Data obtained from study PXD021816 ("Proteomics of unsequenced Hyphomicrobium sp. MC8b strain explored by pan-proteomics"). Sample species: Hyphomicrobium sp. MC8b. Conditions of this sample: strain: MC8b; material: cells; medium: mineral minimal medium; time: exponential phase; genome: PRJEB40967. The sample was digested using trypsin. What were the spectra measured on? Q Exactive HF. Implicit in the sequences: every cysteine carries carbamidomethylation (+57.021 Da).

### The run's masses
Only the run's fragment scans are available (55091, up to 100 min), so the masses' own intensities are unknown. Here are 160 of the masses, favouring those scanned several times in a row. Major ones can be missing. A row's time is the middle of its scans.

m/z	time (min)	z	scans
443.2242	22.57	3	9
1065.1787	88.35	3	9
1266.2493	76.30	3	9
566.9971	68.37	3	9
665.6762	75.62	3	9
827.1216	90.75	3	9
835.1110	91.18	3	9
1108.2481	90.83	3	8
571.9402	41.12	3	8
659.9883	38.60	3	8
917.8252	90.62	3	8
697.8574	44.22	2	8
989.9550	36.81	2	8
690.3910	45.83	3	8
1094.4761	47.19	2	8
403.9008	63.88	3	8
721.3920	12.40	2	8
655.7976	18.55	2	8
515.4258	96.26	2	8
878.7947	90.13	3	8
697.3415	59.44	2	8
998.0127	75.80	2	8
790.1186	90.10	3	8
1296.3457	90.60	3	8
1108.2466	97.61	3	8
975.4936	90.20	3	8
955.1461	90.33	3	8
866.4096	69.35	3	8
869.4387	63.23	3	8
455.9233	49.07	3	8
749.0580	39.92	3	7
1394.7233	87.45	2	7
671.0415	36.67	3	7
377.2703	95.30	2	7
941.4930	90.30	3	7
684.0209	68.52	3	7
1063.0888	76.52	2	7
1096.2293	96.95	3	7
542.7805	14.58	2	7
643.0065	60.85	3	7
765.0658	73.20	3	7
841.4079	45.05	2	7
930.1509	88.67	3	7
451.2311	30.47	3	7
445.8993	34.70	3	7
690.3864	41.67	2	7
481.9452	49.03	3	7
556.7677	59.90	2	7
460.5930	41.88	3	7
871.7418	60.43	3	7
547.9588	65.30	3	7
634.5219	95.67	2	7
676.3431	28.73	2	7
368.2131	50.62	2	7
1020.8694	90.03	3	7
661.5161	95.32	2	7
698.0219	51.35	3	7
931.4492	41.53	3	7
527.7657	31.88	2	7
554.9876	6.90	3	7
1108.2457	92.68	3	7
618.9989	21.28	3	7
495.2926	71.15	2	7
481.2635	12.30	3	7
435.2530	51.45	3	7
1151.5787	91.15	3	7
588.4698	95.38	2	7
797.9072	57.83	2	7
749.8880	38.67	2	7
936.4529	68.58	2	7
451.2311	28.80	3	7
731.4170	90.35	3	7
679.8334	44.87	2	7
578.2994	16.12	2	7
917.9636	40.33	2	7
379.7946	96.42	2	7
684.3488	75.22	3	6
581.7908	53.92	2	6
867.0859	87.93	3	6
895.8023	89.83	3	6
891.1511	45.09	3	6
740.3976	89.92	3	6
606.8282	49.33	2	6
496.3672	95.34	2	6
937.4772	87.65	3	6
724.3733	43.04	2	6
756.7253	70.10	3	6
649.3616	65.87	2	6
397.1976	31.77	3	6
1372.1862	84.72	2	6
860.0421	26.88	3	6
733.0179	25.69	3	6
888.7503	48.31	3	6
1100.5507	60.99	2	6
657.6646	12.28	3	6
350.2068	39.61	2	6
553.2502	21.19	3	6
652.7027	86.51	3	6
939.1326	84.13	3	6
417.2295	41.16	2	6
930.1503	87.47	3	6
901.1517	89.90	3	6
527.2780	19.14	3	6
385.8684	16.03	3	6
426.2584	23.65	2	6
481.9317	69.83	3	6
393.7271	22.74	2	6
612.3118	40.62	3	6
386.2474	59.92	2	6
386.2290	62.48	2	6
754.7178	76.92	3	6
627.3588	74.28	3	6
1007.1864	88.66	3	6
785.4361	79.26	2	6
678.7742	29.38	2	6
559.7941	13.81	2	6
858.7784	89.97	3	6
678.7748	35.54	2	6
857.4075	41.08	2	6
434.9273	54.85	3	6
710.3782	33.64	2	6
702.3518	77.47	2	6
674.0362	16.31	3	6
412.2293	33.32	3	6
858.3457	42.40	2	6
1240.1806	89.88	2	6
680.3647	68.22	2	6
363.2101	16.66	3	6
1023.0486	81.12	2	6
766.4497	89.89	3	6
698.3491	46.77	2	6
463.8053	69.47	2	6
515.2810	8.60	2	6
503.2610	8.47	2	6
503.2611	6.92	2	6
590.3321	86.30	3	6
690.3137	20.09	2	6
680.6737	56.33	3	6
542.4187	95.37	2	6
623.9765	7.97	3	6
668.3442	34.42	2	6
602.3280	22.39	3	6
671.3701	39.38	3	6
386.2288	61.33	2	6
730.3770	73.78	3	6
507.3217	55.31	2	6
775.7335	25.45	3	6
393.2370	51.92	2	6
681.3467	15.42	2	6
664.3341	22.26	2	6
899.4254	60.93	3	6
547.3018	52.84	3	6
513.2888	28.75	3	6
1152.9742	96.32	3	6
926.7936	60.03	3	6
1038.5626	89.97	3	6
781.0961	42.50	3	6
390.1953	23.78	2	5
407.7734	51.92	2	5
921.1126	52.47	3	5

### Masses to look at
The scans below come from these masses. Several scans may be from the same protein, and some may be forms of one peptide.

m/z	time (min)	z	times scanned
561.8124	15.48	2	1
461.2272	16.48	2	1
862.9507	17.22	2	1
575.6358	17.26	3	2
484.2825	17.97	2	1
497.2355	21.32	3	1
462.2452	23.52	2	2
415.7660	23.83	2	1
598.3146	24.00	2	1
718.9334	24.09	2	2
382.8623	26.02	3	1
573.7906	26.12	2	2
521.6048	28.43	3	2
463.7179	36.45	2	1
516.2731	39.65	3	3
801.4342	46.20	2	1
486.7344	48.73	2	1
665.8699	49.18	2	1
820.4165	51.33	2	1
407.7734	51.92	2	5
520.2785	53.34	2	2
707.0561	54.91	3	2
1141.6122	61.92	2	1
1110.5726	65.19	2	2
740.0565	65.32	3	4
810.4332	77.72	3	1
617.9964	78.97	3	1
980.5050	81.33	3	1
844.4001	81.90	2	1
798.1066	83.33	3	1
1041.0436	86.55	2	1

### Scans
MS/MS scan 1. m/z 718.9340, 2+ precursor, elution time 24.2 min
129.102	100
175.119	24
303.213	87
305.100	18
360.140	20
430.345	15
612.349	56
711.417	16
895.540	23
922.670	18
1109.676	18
Labelled peaks: 175.119 y1, 303.213 y2, 612.349 y5, 711.417 y6, 895.540 y8, 1109.676 y10
Assignment: AKQTLALVPPDKR (0.98)
Protein: Thioredoxin (SAMN04488557_3476, A0A1I7NTU3, Hyphomicrobium facile)

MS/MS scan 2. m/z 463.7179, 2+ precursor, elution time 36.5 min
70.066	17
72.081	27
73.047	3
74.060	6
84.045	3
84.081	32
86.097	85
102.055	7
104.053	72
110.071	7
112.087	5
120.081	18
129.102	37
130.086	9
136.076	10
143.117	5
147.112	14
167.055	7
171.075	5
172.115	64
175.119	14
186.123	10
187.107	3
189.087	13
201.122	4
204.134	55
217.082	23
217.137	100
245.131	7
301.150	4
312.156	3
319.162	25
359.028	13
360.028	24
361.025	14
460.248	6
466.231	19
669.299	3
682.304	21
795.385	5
Labelled peaks: 84.045 Imm-E-H2O, 84.081 Imm-K-NH3, 86.097 Imm-L/I, 102.055 Imm-E, 104.053 Imm-M, 120.081 Imm-F, 129.102 y1-H2O, 130.086 y1-NH3, 147.112 y1, 186.123 y2-H2O, 187.107 y2-NH3, 189.087 SE-CO internal, 201.122 LS internal, 204.134 y2, 217.082 SE internal, 217.137 a2, 245.131 b2, 301.150 y3-H2O, 319.162 y3, 466.231 y4, 682.304 y6, 795.385 y7
Assignment: MLSEFDGK (0.99)
Protein: Acetyl-coenzyme A carboxylase carboxyl transferase subunit alpha (accA, A0A1I7NRY4, Hyphomicrobium facile)

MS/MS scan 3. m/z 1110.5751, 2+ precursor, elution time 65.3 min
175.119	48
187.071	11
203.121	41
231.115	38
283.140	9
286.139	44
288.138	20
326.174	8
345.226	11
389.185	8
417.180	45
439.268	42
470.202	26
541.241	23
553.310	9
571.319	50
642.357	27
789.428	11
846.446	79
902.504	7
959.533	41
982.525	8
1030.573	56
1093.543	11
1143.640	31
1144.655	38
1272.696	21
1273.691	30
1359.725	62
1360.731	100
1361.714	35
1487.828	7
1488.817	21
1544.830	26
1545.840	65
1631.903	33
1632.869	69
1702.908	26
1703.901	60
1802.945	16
Labelled peaks: 175.119 y1, 286.139 VGE internal, 326.174 PEV internal, 345.226 y3, 553.310 y5-H2O, 571.319 y5, 642.357 y6, 789.428 y7, 959.533 y9, 1030.573 y10, 1143.640 y11
Assignment: M[Oxidation]VGEVANQTAGLAVAFAPEVAR with an M+3 precursor (0.85); else another sequence or form (0.15)

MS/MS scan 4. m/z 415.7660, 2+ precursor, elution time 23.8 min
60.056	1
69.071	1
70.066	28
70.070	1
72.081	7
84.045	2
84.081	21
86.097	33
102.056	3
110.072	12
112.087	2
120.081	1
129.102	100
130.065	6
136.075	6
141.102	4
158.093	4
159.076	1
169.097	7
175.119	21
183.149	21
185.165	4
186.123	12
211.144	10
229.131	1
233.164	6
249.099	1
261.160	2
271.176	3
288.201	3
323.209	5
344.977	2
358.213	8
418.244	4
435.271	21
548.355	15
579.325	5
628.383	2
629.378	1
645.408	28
Labelled peaks: 70.066 Imm-P, 84.081 Imm-K-NH3, 86.097 Imm-L/I, 112.087 Imm-R-NH3, 120.081 Imm-F, 158.093 y1-NH3, 169.097 b2-NH3, 175.119 y1, 183.149 PI-CO internal, 186.123 b2, 211.144 PI internal, 233.164 IF-CO internal, 261.160 IF internal, 271.176 y2-NH3, 288.201 y2, 323.209 y5^2+, 358.213 PIF internal, 418.244 y3-NH3, 435.271 y3, 548.355 y4, 628.383 y5-NH3, 645.408 y5
Assignment: GKPIFIR (0.98)
Protein: Ubiquinol-cytochrome c reductase iron-sulfur subunit (SAMN04488557_0757, A0A1I7MYL8, Hyphomicrobium facile)

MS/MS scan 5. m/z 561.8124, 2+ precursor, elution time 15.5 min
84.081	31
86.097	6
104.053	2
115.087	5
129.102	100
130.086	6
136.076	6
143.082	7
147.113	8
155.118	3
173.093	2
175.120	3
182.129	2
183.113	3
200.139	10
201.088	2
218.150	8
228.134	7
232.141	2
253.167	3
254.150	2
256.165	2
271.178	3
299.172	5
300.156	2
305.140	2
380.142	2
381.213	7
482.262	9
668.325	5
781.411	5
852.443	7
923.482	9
Labelled peaks: 84.081 Imm-K-NH3, 86.097 Imm-L/I, 129.102 y1-H2O, 130.086 y1-NH3, 136.076 Imm-Y, 147.113 y1, 182.129 b2-H2O, 183.113 b2-NH3, 200.139 b2, 218.150 y2, 253.167 b3-H2O, 254.150 b3-NH3, 256.165 AAL internal, 271.178 b3, 300.156 LAD internal, 381.213 y3, 482.262 y4, 668.325 y6, 781.411 y7, 852.443 y8, 923.482 y9
Assignment: AKAALADTYAK (0.99)
Protein: Acetyl-coenzyme A carboxylase carboxyl transferase subunit alpha (accA, A0A1I7NRY4, Hyphomicrobium facile)

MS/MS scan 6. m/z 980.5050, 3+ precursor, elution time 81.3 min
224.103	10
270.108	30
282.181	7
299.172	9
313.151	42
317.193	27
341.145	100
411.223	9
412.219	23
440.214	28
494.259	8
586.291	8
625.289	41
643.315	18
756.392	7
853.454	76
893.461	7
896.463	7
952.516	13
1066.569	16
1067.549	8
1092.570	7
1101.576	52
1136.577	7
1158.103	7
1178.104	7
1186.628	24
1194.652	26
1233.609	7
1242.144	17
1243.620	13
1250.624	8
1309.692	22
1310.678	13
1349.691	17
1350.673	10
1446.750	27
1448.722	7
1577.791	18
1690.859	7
Labelled peaks: none
Assignment: no peptide assigned

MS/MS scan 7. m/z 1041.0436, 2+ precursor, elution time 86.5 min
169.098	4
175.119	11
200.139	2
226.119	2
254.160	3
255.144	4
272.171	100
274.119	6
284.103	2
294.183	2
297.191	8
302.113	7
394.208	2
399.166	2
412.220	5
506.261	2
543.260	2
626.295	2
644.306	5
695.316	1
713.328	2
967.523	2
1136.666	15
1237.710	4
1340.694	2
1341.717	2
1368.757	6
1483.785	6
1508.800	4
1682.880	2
Labelled peaks: 169.098 PA internal, 175.119 y1, 200.139 AK internal, 254.160 y2-H2O, 255.144 y2-NH3, 272.171 y2, 274.119 a2, 284.103 b2-H2O, 297.191 PAK internal, 302.113 b2, 399.166 b3, 412.220 PAKD internal, 543.260 PAKDM internal, 695.316 b6-H2O, 713.328 b6, 1136.666 y10
Assignment: DWPAKDMVPLIELIADPR with an M+2 precursor (0.90)

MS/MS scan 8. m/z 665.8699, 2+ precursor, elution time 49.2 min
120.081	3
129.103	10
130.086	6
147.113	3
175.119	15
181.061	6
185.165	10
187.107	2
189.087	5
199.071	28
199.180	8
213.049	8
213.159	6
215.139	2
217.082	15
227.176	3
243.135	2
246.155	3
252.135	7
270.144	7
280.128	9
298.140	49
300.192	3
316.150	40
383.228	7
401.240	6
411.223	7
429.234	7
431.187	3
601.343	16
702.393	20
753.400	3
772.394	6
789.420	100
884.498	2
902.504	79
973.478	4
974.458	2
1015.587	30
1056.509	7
Labelled peaks: 175.119 y1, 185.165 VI-CO internal, 187.107 SV internal, 189.087 a2, 199.071 b2-H2O, 199.180 II-CO internal, 213.159 VI internal, 217.082 b2, 227.176 II internal, 246.155 y2, 298.140 b3-H2O, 300.192 SVI internal, 316.150 b3, 401.240 a4, 411.223 b4-H2O, 429.234 b4, 601.343 y6, 702.393 y7, 772.394 y8-NH3, 789.420 y8, 884.498 y9-H2O, 902.504 y9, 1015.587 y10
Assignment: ESVIISTGNAIAR (0.99)
Protein: a variant or close relative of Acetyl-coenzyme A carboxylase carboxyl transferase subunit alpha (accA, A0A1I7NRY4, Hyphomicrobium facile)

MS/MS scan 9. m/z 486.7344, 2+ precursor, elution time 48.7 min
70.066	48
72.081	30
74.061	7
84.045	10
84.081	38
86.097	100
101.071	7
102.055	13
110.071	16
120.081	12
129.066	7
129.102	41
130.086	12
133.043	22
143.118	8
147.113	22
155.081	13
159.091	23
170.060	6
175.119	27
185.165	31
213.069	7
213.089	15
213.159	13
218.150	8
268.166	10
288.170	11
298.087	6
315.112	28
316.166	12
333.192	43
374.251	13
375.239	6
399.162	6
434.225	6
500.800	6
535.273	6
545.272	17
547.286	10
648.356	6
Labelled peaks: 70.066 Imm-P, 84.081 Imm-K-NH3, 86.097 Imm-L/I, 129.102 y1-H2O, 130.086 y1-NH3, 133.043 a1, 147.113 y1, 155.081 PG internal, 159.091 Imm-W, 213.089 PD internal, 268.166 PGL internal, 315.112 b3, 316.166 y2-NH3, 333.192 y2, 545.272 y4
Assignment: CPGLPDWK (0.99)
Protein: Glycine betaine/proline transport system substrate-binding protein (SAMN04488557_3011, A0A1I7NR41, Hyphomicrobium facile)

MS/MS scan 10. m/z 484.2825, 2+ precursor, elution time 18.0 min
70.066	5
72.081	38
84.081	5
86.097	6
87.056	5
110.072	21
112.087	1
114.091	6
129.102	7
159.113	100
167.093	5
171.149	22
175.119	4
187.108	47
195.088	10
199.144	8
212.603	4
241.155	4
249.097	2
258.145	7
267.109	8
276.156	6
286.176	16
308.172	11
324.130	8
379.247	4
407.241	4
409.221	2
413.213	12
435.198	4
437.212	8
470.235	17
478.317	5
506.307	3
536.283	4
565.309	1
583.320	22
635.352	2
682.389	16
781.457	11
Labelled peaks: 72.081 Imm-V, 84.081 Imm-K-NH3, 86.097 Imm-L/I, 110.072 Imm-H, 129.102 y1-H2O, 159.113 a2, 167.093 GH-CO internal, 171.149 VV-CO internal, 187.108 b2, 195.088 GH internal, 199.144 VV internal, 249.097 HE-H2O internal, 258.145 y2-H2O, 267.109 HE internal, 276.156 y2, 286.176 b3, 308.172 LGH internal, 324.130 GHE internal, 407.241 VLGH internal, 413.213 y3, 437.212 LGHE internal, 470.235 y4, 565.309 y5-H2O, 583.320 y5, 682.389 y6, 781.457 y7
Assignment: SVVVLGHEK (0.99)
Protein: Acetyl-coenzyme A carboxylase carboxyl transferase subunit alpha (accA, A0A1I7NRY4, Hyphomicrobium facile)

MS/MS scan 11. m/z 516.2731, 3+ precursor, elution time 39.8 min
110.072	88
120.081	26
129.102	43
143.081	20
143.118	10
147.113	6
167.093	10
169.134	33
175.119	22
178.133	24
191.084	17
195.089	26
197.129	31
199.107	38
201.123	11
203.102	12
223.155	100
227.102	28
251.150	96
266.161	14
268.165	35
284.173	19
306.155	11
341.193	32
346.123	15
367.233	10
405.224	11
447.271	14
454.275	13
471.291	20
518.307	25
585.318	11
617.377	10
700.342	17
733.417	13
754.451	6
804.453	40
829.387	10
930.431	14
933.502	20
Labelled peaks: 110.072 Imm-H, 129.102 y1-H2O, 147.113 y1, 167.093 GH-CO internal, 169.134 PV-CO internal, 195.089 GH internal, 197.129 PV internal, 201.123 VT internal, 223.155 a2, 251.150 b2, 266.161 y2-H2O, 268.165 PVA internal, 284.173 y2, 341.193 y3, 346.123 TED internal, 367.233 PVAV internal, 447.271 b4, 454.275 y4, 518.307 b5, 585.318 y5, 617.377 b6, 700.342 y6, 829.387 y7, 930.431 y8
Assignment: HIPVAVTEDMIGHK (0.99)

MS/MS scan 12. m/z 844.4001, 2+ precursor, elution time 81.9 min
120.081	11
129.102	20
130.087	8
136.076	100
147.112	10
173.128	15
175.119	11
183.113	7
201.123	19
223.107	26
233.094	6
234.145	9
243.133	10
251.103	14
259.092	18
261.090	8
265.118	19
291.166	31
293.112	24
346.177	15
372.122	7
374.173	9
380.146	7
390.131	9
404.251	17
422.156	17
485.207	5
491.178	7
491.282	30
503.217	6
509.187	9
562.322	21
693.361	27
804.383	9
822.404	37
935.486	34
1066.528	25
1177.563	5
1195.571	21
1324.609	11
Labelled peaks: 129.102 y1-H2O, 130.087 y1-NH3, 136.076 Imm-Y, 147.112 y1, 173.128 a2, 183.113 b2-H2O, 201.123 b2, 223.107 SY-CO internal, 233.094 EM-CO internal, 234.145 y2, 243.133 LE internal, 251.103 SY internal, 259.092 EE internal, 261.090 EM internal, 265.118 YE-CO internal, 291.166 y3, 293.112 YE internal, 346.177 b3-H2O, 372.122 EEM-H2O internal, 374.173 EML internal, 380.146 SYE internal, 390.131 EEM internal, 404.251 y4, 422.156 YEE internal, 491.282 y5, 503.217 EEML internal, 509.187 SYEE internal, 562.322 y6, 693.361 y7, 822.404 y8, 935.486 y9, 1066.528 y10, 1177.563 y11-H2O, 1195.571 y11, 1324.609 y12
Assignment: ISYEEMLEMASLGSK (0.99)
Protein: Aspartokinase (SAMN04488557_3642, A0A1I7NUD3, Hyphomicrobium facile)

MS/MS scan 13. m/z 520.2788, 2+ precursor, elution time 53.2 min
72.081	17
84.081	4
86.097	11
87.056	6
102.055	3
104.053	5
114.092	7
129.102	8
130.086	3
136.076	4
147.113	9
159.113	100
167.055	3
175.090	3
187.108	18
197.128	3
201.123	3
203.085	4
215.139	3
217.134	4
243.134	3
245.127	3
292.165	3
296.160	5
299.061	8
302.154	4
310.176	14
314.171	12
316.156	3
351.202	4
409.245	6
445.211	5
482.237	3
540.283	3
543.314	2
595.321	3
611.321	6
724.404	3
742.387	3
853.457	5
Labelled peaks: 72.081 Imm-V, 84.081 Imm-K-NH3, 86.097 Imm-L/I, 102.055 Imm-E, 104.053 Imm-M, 129.102 y1-H2O, 130.086 y1-NH3, 136.076 Imm-Y, 147.113 y1, 159.113 a2, 175.090 AM-CO internal, 187.108 b2, 203.085 AM internal, 215.139 EL-CO internal, 243.134 EL internal, 292.165 y2-H2O, 296.160 ELA-H2O internal, 302.154 AMV internal, 310.176 y2, 314.171 ELA internal, 409.245 y3, 445.211 ELAM internal, 540.283 y4, 611.321 y5, 724.404 y6, 853.457 y7
Assignment: SVELAMVYK (0.99)
Protein: Aspartokinase (SAMN04488557_3642, A0A1I7NUD3, Hyphomicrobium facile)

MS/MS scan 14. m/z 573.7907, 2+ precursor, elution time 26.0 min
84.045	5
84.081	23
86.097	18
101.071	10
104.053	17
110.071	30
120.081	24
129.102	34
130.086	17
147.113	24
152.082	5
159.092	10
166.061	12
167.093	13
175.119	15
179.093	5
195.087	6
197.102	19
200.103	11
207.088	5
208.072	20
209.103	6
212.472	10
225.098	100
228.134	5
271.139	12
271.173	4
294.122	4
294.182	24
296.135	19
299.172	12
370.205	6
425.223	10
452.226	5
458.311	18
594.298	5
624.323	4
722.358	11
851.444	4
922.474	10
Labelled peaks: 84.045 Imm-Q-NH3, 84.081 Imm-K-NH3, 101.071 Imm-Q, 104.053 Imm-M, 110.071 Imm-H, 120.081 Imm-F, 129.102 y1-H2O, 130.086 y1-NH3, 147.113 y1, 197.102 a2, 200.103 AQ internal, 207.088 b2-H2O, 209.103 HA internal, 225.098 b2, 228.134 AGV internal, 271.139 AAQ internal, 294.182 y2, 296.135 b3, 299.172 AGVA internal, 370.205 VAAQ internal, 425.223 y3, 452.226 b5, 594.298 b7, 624.323 y5, 722.358 b8, 851.444 y8, 922.474 y9
Assignment: SHAGVAAQMFK (0.99)
Protein: Aspartokinase (SAMN04488557_3642, A0A1I7NUD3, Hyphomicrobium facile)

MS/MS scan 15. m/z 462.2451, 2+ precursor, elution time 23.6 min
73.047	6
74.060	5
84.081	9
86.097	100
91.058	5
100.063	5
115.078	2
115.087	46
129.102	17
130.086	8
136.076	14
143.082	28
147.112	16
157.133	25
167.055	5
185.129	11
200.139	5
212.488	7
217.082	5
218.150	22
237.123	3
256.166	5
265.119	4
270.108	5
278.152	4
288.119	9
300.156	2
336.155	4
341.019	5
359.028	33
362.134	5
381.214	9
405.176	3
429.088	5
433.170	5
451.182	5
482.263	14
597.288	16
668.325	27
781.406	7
Against scan 5, this peptide measures about 199.13 Da lighter. Shared peaks include that scan's y1, y2, y3, y4, y6 and y7.
Labelled peaks: 74.060 Imm-T, 84.081 Imm-K-NH3, 86.097 Imm-L/I, 115.087 a2, 129.102 y1-H2O, 130.086 y1-NH3, 136.076 Imm-Y, 143.082 b2, 147.112 y1, 157.133 AL-CO internal, 185.129 AL internal, 200.139 y2-H2O, 217.082 DT internal, 218.150 y2, 237.123 TY-CO internal, 256.166 b3, 265.119 TY internal, 270.108 ADT-H2O internal, 288.119 ADT internal, 300.156 LAD internal, 336.155 TYA internal, 381.214 y3, 451.182 ADTY internal, 482.263 y4, 597.288 y5, 668.325 y6, 781.406 y7
Assignment: AALADTYAK (0.99)
Protein: Acetyl-coenzyme A carboxylase carboxyl transferase subunit alpha (accA, A0A1I7NRY4, Hyphomicrobium facile)

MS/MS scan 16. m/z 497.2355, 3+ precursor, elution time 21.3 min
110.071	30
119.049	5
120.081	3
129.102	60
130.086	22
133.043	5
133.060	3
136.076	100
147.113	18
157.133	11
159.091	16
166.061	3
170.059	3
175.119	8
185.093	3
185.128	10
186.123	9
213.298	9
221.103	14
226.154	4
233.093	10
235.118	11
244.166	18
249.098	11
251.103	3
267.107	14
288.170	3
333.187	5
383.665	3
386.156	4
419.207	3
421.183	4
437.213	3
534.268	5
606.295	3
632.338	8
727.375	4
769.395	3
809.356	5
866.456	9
Labelled peaks: 110.071 Imm-H, 129.102 y1-H2O, 130.086 y1-NH3, 133.043 Imm-C(cam), 136.076 Imm-Y, 147.113 y1, 159.091 Imm-W, 186.123 GK internal, 226.154 KP internal, 235.118 PH internal, 251.103 a2, 333.187 y2, 421.183 PHGE internal, 437.213 HGEI internal, 534.268 PHGEI internal, 606.295 y10^2+, 632.338 y5, 769.395 y6, 866.456 y7
Assignment: YDCGKPHGEIWK (0.99)
Protein: Glycine betaine/proline transport system substrate-binding protein (SAMN04488557_3011, A0A1I7NR41, Hyphomicrobium facile)

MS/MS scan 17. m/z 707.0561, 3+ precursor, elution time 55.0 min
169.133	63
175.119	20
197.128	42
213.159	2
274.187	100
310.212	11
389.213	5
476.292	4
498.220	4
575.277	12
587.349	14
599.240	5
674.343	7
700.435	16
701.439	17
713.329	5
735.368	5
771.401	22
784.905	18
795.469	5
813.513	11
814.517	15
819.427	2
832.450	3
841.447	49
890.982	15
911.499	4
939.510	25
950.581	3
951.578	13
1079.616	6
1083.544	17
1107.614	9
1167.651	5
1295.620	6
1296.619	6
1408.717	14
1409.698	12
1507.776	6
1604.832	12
Labelled peaks: 175.119 y1, 274.187 y2, 310.212 PVI internal, 389.213 y3, 498.220 PVGED internal, 575.277 y5, 674.343 y6, 735.368 y14^2+, 771.401 y7, 1083.544 y11
Assignment: AGVPVIITREPGGTPVGEDVR (0.90)

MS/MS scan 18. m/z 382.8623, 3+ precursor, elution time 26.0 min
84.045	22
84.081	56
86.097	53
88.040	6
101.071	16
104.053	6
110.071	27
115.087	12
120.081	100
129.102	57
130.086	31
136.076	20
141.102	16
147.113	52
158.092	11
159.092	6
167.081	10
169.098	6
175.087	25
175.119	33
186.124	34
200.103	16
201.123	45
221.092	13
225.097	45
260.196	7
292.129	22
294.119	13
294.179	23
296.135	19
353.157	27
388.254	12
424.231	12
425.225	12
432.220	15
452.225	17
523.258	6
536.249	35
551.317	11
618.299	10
Same neutral mass as scan 14, in a different charge state and at about the same time. Recurring here: that scan's b2, b3, b5, y1, y2 and y3.
Labelled peaks: 84.045 Imm-Q-NH3, 84.081 Imm-K-NH3, 101.071 Imm-Q, 104.053 Imm-M, 110.071 Imm-H, 120.081 Imm-F, 129.102 y1-H2O, 130.086 y1-NH3, 147.113 y1, 200.103 AQ internal, 225.097 b2, 294.179 y2, 296.135 b3, 353.157 b4, 424.231 a5, 425.225 y3, 452.225 b5, 523.258 b6, 536.249 y4-NH3
Assignment: SHAGVAAQMFK (0.99)
Protein: Aspartokinase (SAMN04488557_3642, A0A1I7NUD3, Hyphomicrobium facile)

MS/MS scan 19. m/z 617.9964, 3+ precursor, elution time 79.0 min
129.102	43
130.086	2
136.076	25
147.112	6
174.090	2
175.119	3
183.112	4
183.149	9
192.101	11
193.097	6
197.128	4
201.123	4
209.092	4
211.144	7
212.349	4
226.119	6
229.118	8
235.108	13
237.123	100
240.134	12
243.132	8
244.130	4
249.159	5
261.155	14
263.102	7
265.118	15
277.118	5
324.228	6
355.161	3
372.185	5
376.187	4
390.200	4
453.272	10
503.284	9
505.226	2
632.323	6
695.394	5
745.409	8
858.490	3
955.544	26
Labelled peaks: 129.102 y1-H2O, 130.086 y1-NH3, 136.076 Imm-Y, 147.112 y1, 183.149 PI-CO internal, 201.123 LD-CO internal, 211.144 PI internal, 229.118 LD internal, 235.108 DF-CO internal, 237.123 a2, 243.132 LE internal, 244.130 y2-NH3, 261.155 y2, 263.102 DF internal, 265.118 b2, 277.118 FE internal, 324.228 PIL internal, 372.185 y3-H2O, 376.187 LDF internal, 390.200 y3, 453.272 PILE internal, 503.284 y4, 505.226 LDFE internal, 632.323 y5, 695.394 PILELE internal, 745.409 y6, 858.490 y7, 955.544 y8
Assignment: TYLDFEKPILELENK (0.99)
Protein: Acetyl-coenzyme A carboxylase carboxyl transferase subunit alpha (accA, A0A1I7NRY4, Hyphomicrobium facile)

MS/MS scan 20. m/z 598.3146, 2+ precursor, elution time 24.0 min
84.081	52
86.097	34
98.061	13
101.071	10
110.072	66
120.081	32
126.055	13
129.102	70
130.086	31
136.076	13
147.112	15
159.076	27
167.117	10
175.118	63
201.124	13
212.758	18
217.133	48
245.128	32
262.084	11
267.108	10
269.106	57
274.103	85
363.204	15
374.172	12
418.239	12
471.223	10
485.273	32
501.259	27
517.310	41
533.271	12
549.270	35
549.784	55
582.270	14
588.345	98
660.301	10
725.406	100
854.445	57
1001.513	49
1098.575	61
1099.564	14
Labelled peaks: 110.072 Imm-H, 120.081 Imm-F, 167.117 a2, 175.118 y1, 217.133 PF-CO internal, 245.128 PF internal, 267.108 EH internal, 363.204 y7^2+, 374.172 PFE internal, 418.239 y4, 471.223 b4, 501.259 y9^2+, 517.310 y5, 549.784 y10^2+, 582.270 PFEHA internal, 588.345 y6, 725.406 y7, 854.445 y8, 1001.513 y9, 1098.575 y10
Assignment: PPFEHAVAATR (0.99)
Protein: Protein serine/threonine phosphatase (HYPDE_38873, N0B752, Hyphomicrobium denitrificans)

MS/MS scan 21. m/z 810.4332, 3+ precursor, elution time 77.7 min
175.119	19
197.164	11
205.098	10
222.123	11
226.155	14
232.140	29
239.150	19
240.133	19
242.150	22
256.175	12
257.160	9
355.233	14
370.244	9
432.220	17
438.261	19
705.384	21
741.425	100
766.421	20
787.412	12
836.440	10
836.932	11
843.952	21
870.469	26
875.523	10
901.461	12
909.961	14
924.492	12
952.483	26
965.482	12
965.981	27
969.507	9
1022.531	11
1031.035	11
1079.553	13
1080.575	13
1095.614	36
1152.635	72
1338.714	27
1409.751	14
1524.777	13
Labelled peaks: none
Assignment: none found

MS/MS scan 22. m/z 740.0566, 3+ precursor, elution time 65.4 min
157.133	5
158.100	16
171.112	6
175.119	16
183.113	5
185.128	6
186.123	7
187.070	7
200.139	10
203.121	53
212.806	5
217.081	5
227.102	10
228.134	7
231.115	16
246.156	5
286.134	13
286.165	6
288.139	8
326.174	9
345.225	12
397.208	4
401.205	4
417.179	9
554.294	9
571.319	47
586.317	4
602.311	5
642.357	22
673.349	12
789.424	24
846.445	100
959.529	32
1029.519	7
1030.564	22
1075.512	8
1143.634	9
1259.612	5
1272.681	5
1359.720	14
Labelled peaks: 175.119 y1, 183.113 b2-CH4SO, 246.156 y2, 286.165 y5^2+, 345.225 y3, 397.208 APEV internal, 554.294 y5-NH3, 571.319 y5, 642.357 y6, 789.424 y7, 959.529 y9, 1030.564 y10
Assignment: M[Oxidation]VGEVANQTAGLAVAFAPEVAR with an M+1 precursor (0.85); else another sequence or form (0.15)

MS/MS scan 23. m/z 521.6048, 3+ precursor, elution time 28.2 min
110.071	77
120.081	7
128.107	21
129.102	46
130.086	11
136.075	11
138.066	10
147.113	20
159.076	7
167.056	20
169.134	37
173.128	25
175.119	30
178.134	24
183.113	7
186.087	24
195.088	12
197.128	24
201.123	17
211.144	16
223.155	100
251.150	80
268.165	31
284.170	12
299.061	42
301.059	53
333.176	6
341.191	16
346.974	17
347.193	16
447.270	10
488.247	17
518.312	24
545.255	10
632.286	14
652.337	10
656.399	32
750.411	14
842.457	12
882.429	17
Against scan 11, the neutral mass is about 16.00 Da heavier. The peaks in common include that scan's b2, b4, b5, y1, y2 and y3.
Labelled peaks: 110.071 Imm-H, 129.102 y1-H2O, 130.086 y1-NH3, 147.113 y1, 223.155 a2, 251.150 b2, 268.165 PVA internal, 284.170 y2, 341.191 y3, 447.270 b4, 518.312 b5, 652.337 y6-CH4SO, 882.429 y8-CH4SO
Assignment: HIPVAVTEDM[Oxidation]IGHK (0.90)

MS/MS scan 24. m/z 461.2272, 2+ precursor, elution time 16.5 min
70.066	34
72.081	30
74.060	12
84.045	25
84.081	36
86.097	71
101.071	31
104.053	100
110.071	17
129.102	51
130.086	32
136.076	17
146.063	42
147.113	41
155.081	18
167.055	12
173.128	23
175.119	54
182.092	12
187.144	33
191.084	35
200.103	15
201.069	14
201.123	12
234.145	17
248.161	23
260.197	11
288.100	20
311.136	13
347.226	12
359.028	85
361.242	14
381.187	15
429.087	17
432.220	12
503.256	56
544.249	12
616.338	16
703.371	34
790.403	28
Labelled peaks: 84.045 Imm-E-H2O, 86.097 Imm-L/I, 101.071 Imm-Q, 104.053 Imm-M, 175.119 y1, 191.084 a2, 201.069 b2-H2O, 288.100 b3-H2O, 432.220 y3, 503.256 y4, 616.338 y5, 703.371 y6, 790.403 y7
Assignment: MSSLAQER (0.99)

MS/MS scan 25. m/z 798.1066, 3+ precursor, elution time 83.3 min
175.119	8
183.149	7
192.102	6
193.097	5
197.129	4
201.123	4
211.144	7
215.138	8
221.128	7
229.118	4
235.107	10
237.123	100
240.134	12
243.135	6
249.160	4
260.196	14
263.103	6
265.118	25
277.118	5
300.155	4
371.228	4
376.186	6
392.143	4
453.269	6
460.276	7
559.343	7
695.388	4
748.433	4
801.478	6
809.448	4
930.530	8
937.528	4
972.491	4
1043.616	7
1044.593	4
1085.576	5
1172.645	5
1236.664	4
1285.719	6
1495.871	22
Relative to scan 19, the neutral mass is about 540.33 Da heavier. Recurring here: that scan's b2. Shifted by that mass: scan 19's y2 to 801.478 (y7 here), y3 to 930.530 (y8 here), y4 to 1043.616 (y9 here), y5 to 1172.645 (y10 here), y6 to 1285.719 (y11 here).
Labelled peaks: 183.149 PI-CO internal, 201.123 LD-CO internal, 211.144 PI internal, 215.138 LE-CO internal, 229.118 LD internal, 235.107 DF-CO internal, 237.123 a2, 243.135 LE internal, 260.196 y2, 263.103 DF internal, 265.118 b2, 277.118 FE internal, 300.155 VAE internal, 371.228 y3-H2O, 376.186 LDF internal, 392.143 DFE internal, 453.269 PILE internal, 460.276 y4, 559.343 y5, 748.433 y13^2+, 801.478 y7, 930.530 y8, 1043.616 y9, 1172.645 y10, 1285.719 y11, 1495.871 y13
Assignment: TYLDFEKPILELENKVAELK (0.99)
Protein: Acetyl-coenzyme A carboxylase carboxyl transferase subunit alpha (accA, A0A1I7NRY4, Hyphomicrobium facile)

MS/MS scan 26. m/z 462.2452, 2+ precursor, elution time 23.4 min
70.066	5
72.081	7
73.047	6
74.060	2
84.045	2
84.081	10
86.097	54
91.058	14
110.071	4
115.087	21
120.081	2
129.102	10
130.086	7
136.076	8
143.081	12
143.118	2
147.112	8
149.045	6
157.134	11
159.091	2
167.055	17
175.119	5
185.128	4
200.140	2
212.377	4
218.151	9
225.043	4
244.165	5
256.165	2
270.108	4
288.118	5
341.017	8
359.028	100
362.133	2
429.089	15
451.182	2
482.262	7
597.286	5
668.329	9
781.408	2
Same precursor as scan 15 and at about the same time. Shared peaks include scan 15's b2, b3, y1, y2, y4, y5, y6 and y7.
Labelled peaks: 74.060 Imm-T, 84.081 Imm-K-NH3, 86.097 Imm-L/I, 115.087 a2, 129.102 y1-H2O, 130.086 y1-NH3, 136.076 Imm-Y, 143.081 b2, 147.112 y1, 200.140 y2-H2O, 218.151 y2, 256.165 b3, 270.108 ADT-H2O internal, 288.118 ADT internal, 451.182 ADTY internal, 482.262 y4, 597.286 y5, 668.329 y6, 781.408 y7
Assignment: AALADTYAK (0.99)
Protein: Acetyl-coenzyme A carboxylase carboxyl transferase subunit alpha (accA, A0A1I7NRY4, Hyphomicrobium facile)

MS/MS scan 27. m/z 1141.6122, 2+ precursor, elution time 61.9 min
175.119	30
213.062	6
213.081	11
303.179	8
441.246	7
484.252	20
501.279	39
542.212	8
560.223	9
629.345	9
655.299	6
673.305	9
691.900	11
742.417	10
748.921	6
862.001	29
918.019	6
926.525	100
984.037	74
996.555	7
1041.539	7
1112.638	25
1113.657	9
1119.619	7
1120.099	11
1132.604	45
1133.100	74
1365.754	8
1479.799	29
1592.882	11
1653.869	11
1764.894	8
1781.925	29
Labelled peaks: none
Assignment: unassigned

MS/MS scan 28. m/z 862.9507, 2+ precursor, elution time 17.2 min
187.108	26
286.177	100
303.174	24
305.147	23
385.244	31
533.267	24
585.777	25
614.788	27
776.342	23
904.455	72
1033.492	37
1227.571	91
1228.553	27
Compared with scan 10, this peptide measures about 757.34 Da heavier. Shared peaks include scan 10's b2 and b3. Shifted by that mass: that scan's y2 to 1033.492 (y9 here), y4 to 1227.571 (y11 here).
Labelled peaks: 187.108 b2, 286.177 b3, 303.174 y2, 385.244 b4, 533.267 y4, 585.777 y10^2+, 776.342 y7, 904.455 y8, 1033.492 y9, 1227.571 y11
Assignment: SVVVLGHEKGADTEQR (0.99)
Protein: Acetyl-coenzyme A carboxylase carboxyl transferase subunit alpha (accA, A0A1I7NRY4, Hyphomicrobium facile)

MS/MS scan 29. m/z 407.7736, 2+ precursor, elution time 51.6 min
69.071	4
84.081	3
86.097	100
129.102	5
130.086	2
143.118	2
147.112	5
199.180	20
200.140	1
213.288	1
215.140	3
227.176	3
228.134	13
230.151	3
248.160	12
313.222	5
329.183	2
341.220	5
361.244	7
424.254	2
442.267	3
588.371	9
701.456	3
Labelled peaks: 84.081 Imm-K-NH3, 86.097 Imm-L/I, 129.102 y1-H2O, 130.086 y1-NH3, 147.112 y1, 199.180 a2, 215.140 LT internal, 227.176 b2, 228.134 LGG internal, 230.151 y2-H2O, 248.160 y2, 313.222 a4, 341.220 b4, 361.244 y3, 588.371 y6, 701.456 y7
Assignment: ILGGILTK (0.99)
Protein: Glycine betaine/proline transport system substrate-binding protein (SAMN04488557_3011, A0A1I7NR41, Hyphomicrobium facile)

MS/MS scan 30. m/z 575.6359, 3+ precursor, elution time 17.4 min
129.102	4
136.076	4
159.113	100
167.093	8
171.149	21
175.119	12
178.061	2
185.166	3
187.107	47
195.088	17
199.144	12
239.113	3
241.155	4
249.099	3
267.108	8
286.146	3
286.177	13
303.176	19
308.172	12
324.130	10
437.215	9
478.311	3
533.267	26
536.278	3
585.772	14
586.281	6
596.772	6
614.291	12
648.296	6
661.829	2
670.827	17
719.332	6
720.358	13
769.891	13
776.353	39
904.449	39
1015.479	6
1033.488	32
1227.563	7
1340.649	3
Same neutral mass as scan 28, in a different charge state and at about the same time. Recurring here: scan 28's b3, y2, y4, y7, y8, y9, y10^2+ and y11.
Labelled peaks: 159.113 a2, 167.093 GH-CO internal, 171.149 VV-CO internal, 175.119 y1, 187.107 b2, 195.088 GH internal, 199.144 VV internal, 239.113 HE-CO internal, 249.099 HE-H2O internal, 267.108 HE internal, 286.146 y2-NH3, 286.177 b3, 303.176 y2, 308.172 LGH internal, 324.130 GHE internal, 437.215 LGHE internal, 533.267 y4, 585.772 y10^2+, 614.291 y11^2+, 648.296 y5, 661.829 y12-H2O^2+, 670.827 y12^2+, 719.332 y6, 720.358 y13^2+, 769.891 y14^2+, 776.353 y7, 904.449 y8, 1015.479 y9-H2O, 1033.488 y9, 1227.563 y11, 1340.649 y12
Assignment: SVVVLGHEKGADTEQR (0.99)
Protein: Acetyl-coenzyme A carboxylase carboxyl transferase subunit alpha (accA, A0A1I7NRY4, Hyphomicrobium facile)

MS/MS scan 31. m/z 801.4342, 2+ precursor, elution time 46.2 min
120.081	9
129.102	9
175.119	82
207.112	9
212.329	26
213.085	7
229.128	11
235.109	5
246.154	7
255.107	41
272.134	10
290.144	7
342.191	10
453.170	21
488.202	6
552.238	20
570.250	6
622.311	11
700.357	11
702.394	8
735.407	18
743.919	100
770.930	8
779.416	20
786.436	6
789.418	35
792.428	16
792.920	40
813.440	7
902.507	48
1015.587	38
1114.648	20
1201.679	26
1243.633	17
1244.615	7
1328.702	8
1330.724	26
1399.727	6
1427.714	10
Compared with scan 8, this peptide measures about 271.13 Da heavier. The peaks in common include scan 8's y1, y2, y7, y8, y9 and y10. Moved by the same mass: that scan's b2 to 488.202 (b4 here), b4 to 700.357 (b6 here).
Labelled peaks: 175.119 y1, 229.128 y2-NH3, 246.154 y2, 255.107 b2-NH3, 272.134 b2, 488.202 b4, 570.250 b5-NH3, 622.311 b12^2+, 700.357 b6, 702.394 y7, 735.407 y14-NH3^2+, 743.919 y14^2+, 789.418 y8, 792.428 parent-H2O^2+, 792.920 parent-NH3^2+, 813.440 b7, 902.507 y9, 1015.587 y10, 1114.648 y11, 1201.679 y12, 1243.633 b12, 1330.724 y13, 1427.714 b14
Assignment: DRESVIISTGNAIAR (0.99)
Protein: a variant or close relative of Acetyl-coenzyme A carboxylase carboxyl transferase subunit alpha (accA, A0A1I7NRY4, Hyphomicrobium facile)

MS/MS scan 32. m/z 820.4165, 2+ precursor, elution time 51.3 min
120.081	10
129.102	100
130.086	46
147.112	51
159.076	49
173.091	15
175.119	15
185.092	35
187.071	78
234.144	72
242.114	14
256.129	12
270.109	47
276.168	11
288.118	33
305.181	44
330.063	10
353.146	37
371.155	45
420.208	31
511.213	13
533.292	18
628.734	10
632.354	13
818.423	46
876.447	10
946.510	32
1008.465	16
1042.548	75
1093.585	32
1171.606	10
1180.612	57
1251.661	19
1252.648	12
Labelled peaks: 120.081 Imm-F, 129.102 y1-H2O, 130.086 y1-NH3, 147.112 y1, 159.076 a2, 173.091 AT internal, 187.071 b2, 234.144 y2, 270.109 b3-H2O, 276.168 FK internal, 288.118 b3, 305.181 y3, 371.155 b4-H2O, 420.208 y4, 533.292 y5, 632.354 y6, 818.423 y8, 946.510 y9, 1008.465 b10, 1093.585 y10, 1180.612 y11, 1251.661 y12
Assignment: DATTASFKADVLDASK (0.99)
Protein: Thioredoxin (SAMN04488557_3476, A0A1I7NTU3, Hyphomicrobium facile)

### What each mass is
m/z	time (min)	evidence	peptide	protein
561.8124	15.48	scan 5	AKAALADTYAK	accA
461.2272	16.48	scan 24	MSSLAQER	-
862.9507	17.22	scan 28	SVVVLGHEKGADTEQR	accA
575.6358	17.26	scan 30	SVVVLGHEKGADTEQR	accA
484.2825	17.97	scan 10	SVVVLGHEK	accA
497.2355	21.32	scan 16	YDCGKPHGEIWK	Glycine betaine/proline transport system substrate-binding protein (A0A1I7NR41)
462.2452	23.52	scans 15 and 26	AALADTYAK	accA
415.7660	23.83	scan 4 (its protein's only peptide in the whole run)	GKPIFIR	Ubiquinol-cytochrome c reductase iron-sulfur subunit (A0A1I7MYL8) (rests on one peptide)
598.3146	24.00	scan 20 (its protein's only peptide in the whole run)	PPFEHAVAATR	Protein serine/threonine phosphatase (N0B752) (rests on one peptide)
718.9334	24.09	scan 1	AKQTLALVPPDKR	Thioredoxin (A0A1I7NTU3)
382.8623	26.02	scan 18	SHAGVAAQMFK	Aspartokinase (A0A1I7NUD3)
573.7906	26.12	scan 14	SHAGVAAQMFK	Aspartokinase (A0A1I7NUD3)
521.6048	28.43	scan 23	HIPVAVTEDM[Oxidation]IGHK	-
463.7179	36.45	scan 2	MLSEFDGK	accA
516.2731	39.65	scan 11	HIPVAVTEDMIGHK	-
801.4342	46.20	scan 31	DRESVIISTGNAIAR	a variant or close relative of accA
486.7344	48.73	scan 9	CPGLPDWK	Glycine betaine/proline transport system substrate-binding protein (A0A1I7NR41)
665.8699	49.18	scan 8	ESVIISTGNAIAR	a variant or close relative of accA
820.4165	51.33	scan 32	DATTASFKADVLDASK	Thioredoxin (A0A1I7NTU3)
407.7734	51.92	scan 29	ILGGILTK	Glycine betaine/proline transport system substrate-binding protein (A0A1I7NR41)
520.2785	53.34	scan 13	SVELAMVYK	Aspartokinase (A0A1I7NUD3)
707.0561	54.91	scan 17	AGVPVIITREPGGTPVGEDVR	-
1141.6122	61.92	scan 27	no label	-
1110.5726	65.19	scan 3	M[Oxidation]VGEVANQTAGLAVAFAPEVAR with an M+3 precursor	-
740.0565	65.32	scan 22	M[Oxidation]VGEVANQTAGLAVAFAPEVAR with an M+1 precursor	-
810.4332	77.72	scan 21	no label	-
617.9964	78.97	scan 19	TYLDFEKPILELENK	accA
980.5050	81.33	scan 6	no label	-
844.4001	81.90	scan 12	ISYEEMLEMASLGSK	Aspartokinase (A0A1I7NUD3)
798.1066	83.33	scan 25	TYLDFEKPILELENKVAELK	accA
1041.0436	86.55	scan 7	DWPAKDMVPLIELIADPR with an M+2 precursor	-

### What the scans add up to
- Scans 1 and 32: 2 peptides of Thioredoxin (SAMN04488557_3476, A0A1I7NTU3, Hyphomicrobium facile). These scans cover residues 20-35 and 184-196 of its 303 residues.
- Scans 2, 5, 8, 10, 15, 19, 25, 26, 28, 30 and 31: 9 peptides of Acetyl-coenzyme A carboxylase carboxyl transferase subunit alpha (accA, A0A1I7NRY4, Hyphomicrobium facile) or of its close relatives.
- Scans 9, 16 and 29: 3 peptides of Glycine betaine/proline transport system substrate-binding protein (SAMN04488557_3011, A0A1I7NR41, Hyphomicrobium facile). These scans cover residues 52-59, 132-139 and 250-261 of its 322 residues.
- Scans 12, 13, 14 and 18: 3 peptides of Aspartokinase (SAMN04488557_3642, A0A1I7NUD3, Hyphomicrobium facile). These scans cover residues 262-276, 282-290 and 432-442 of its 486 residues.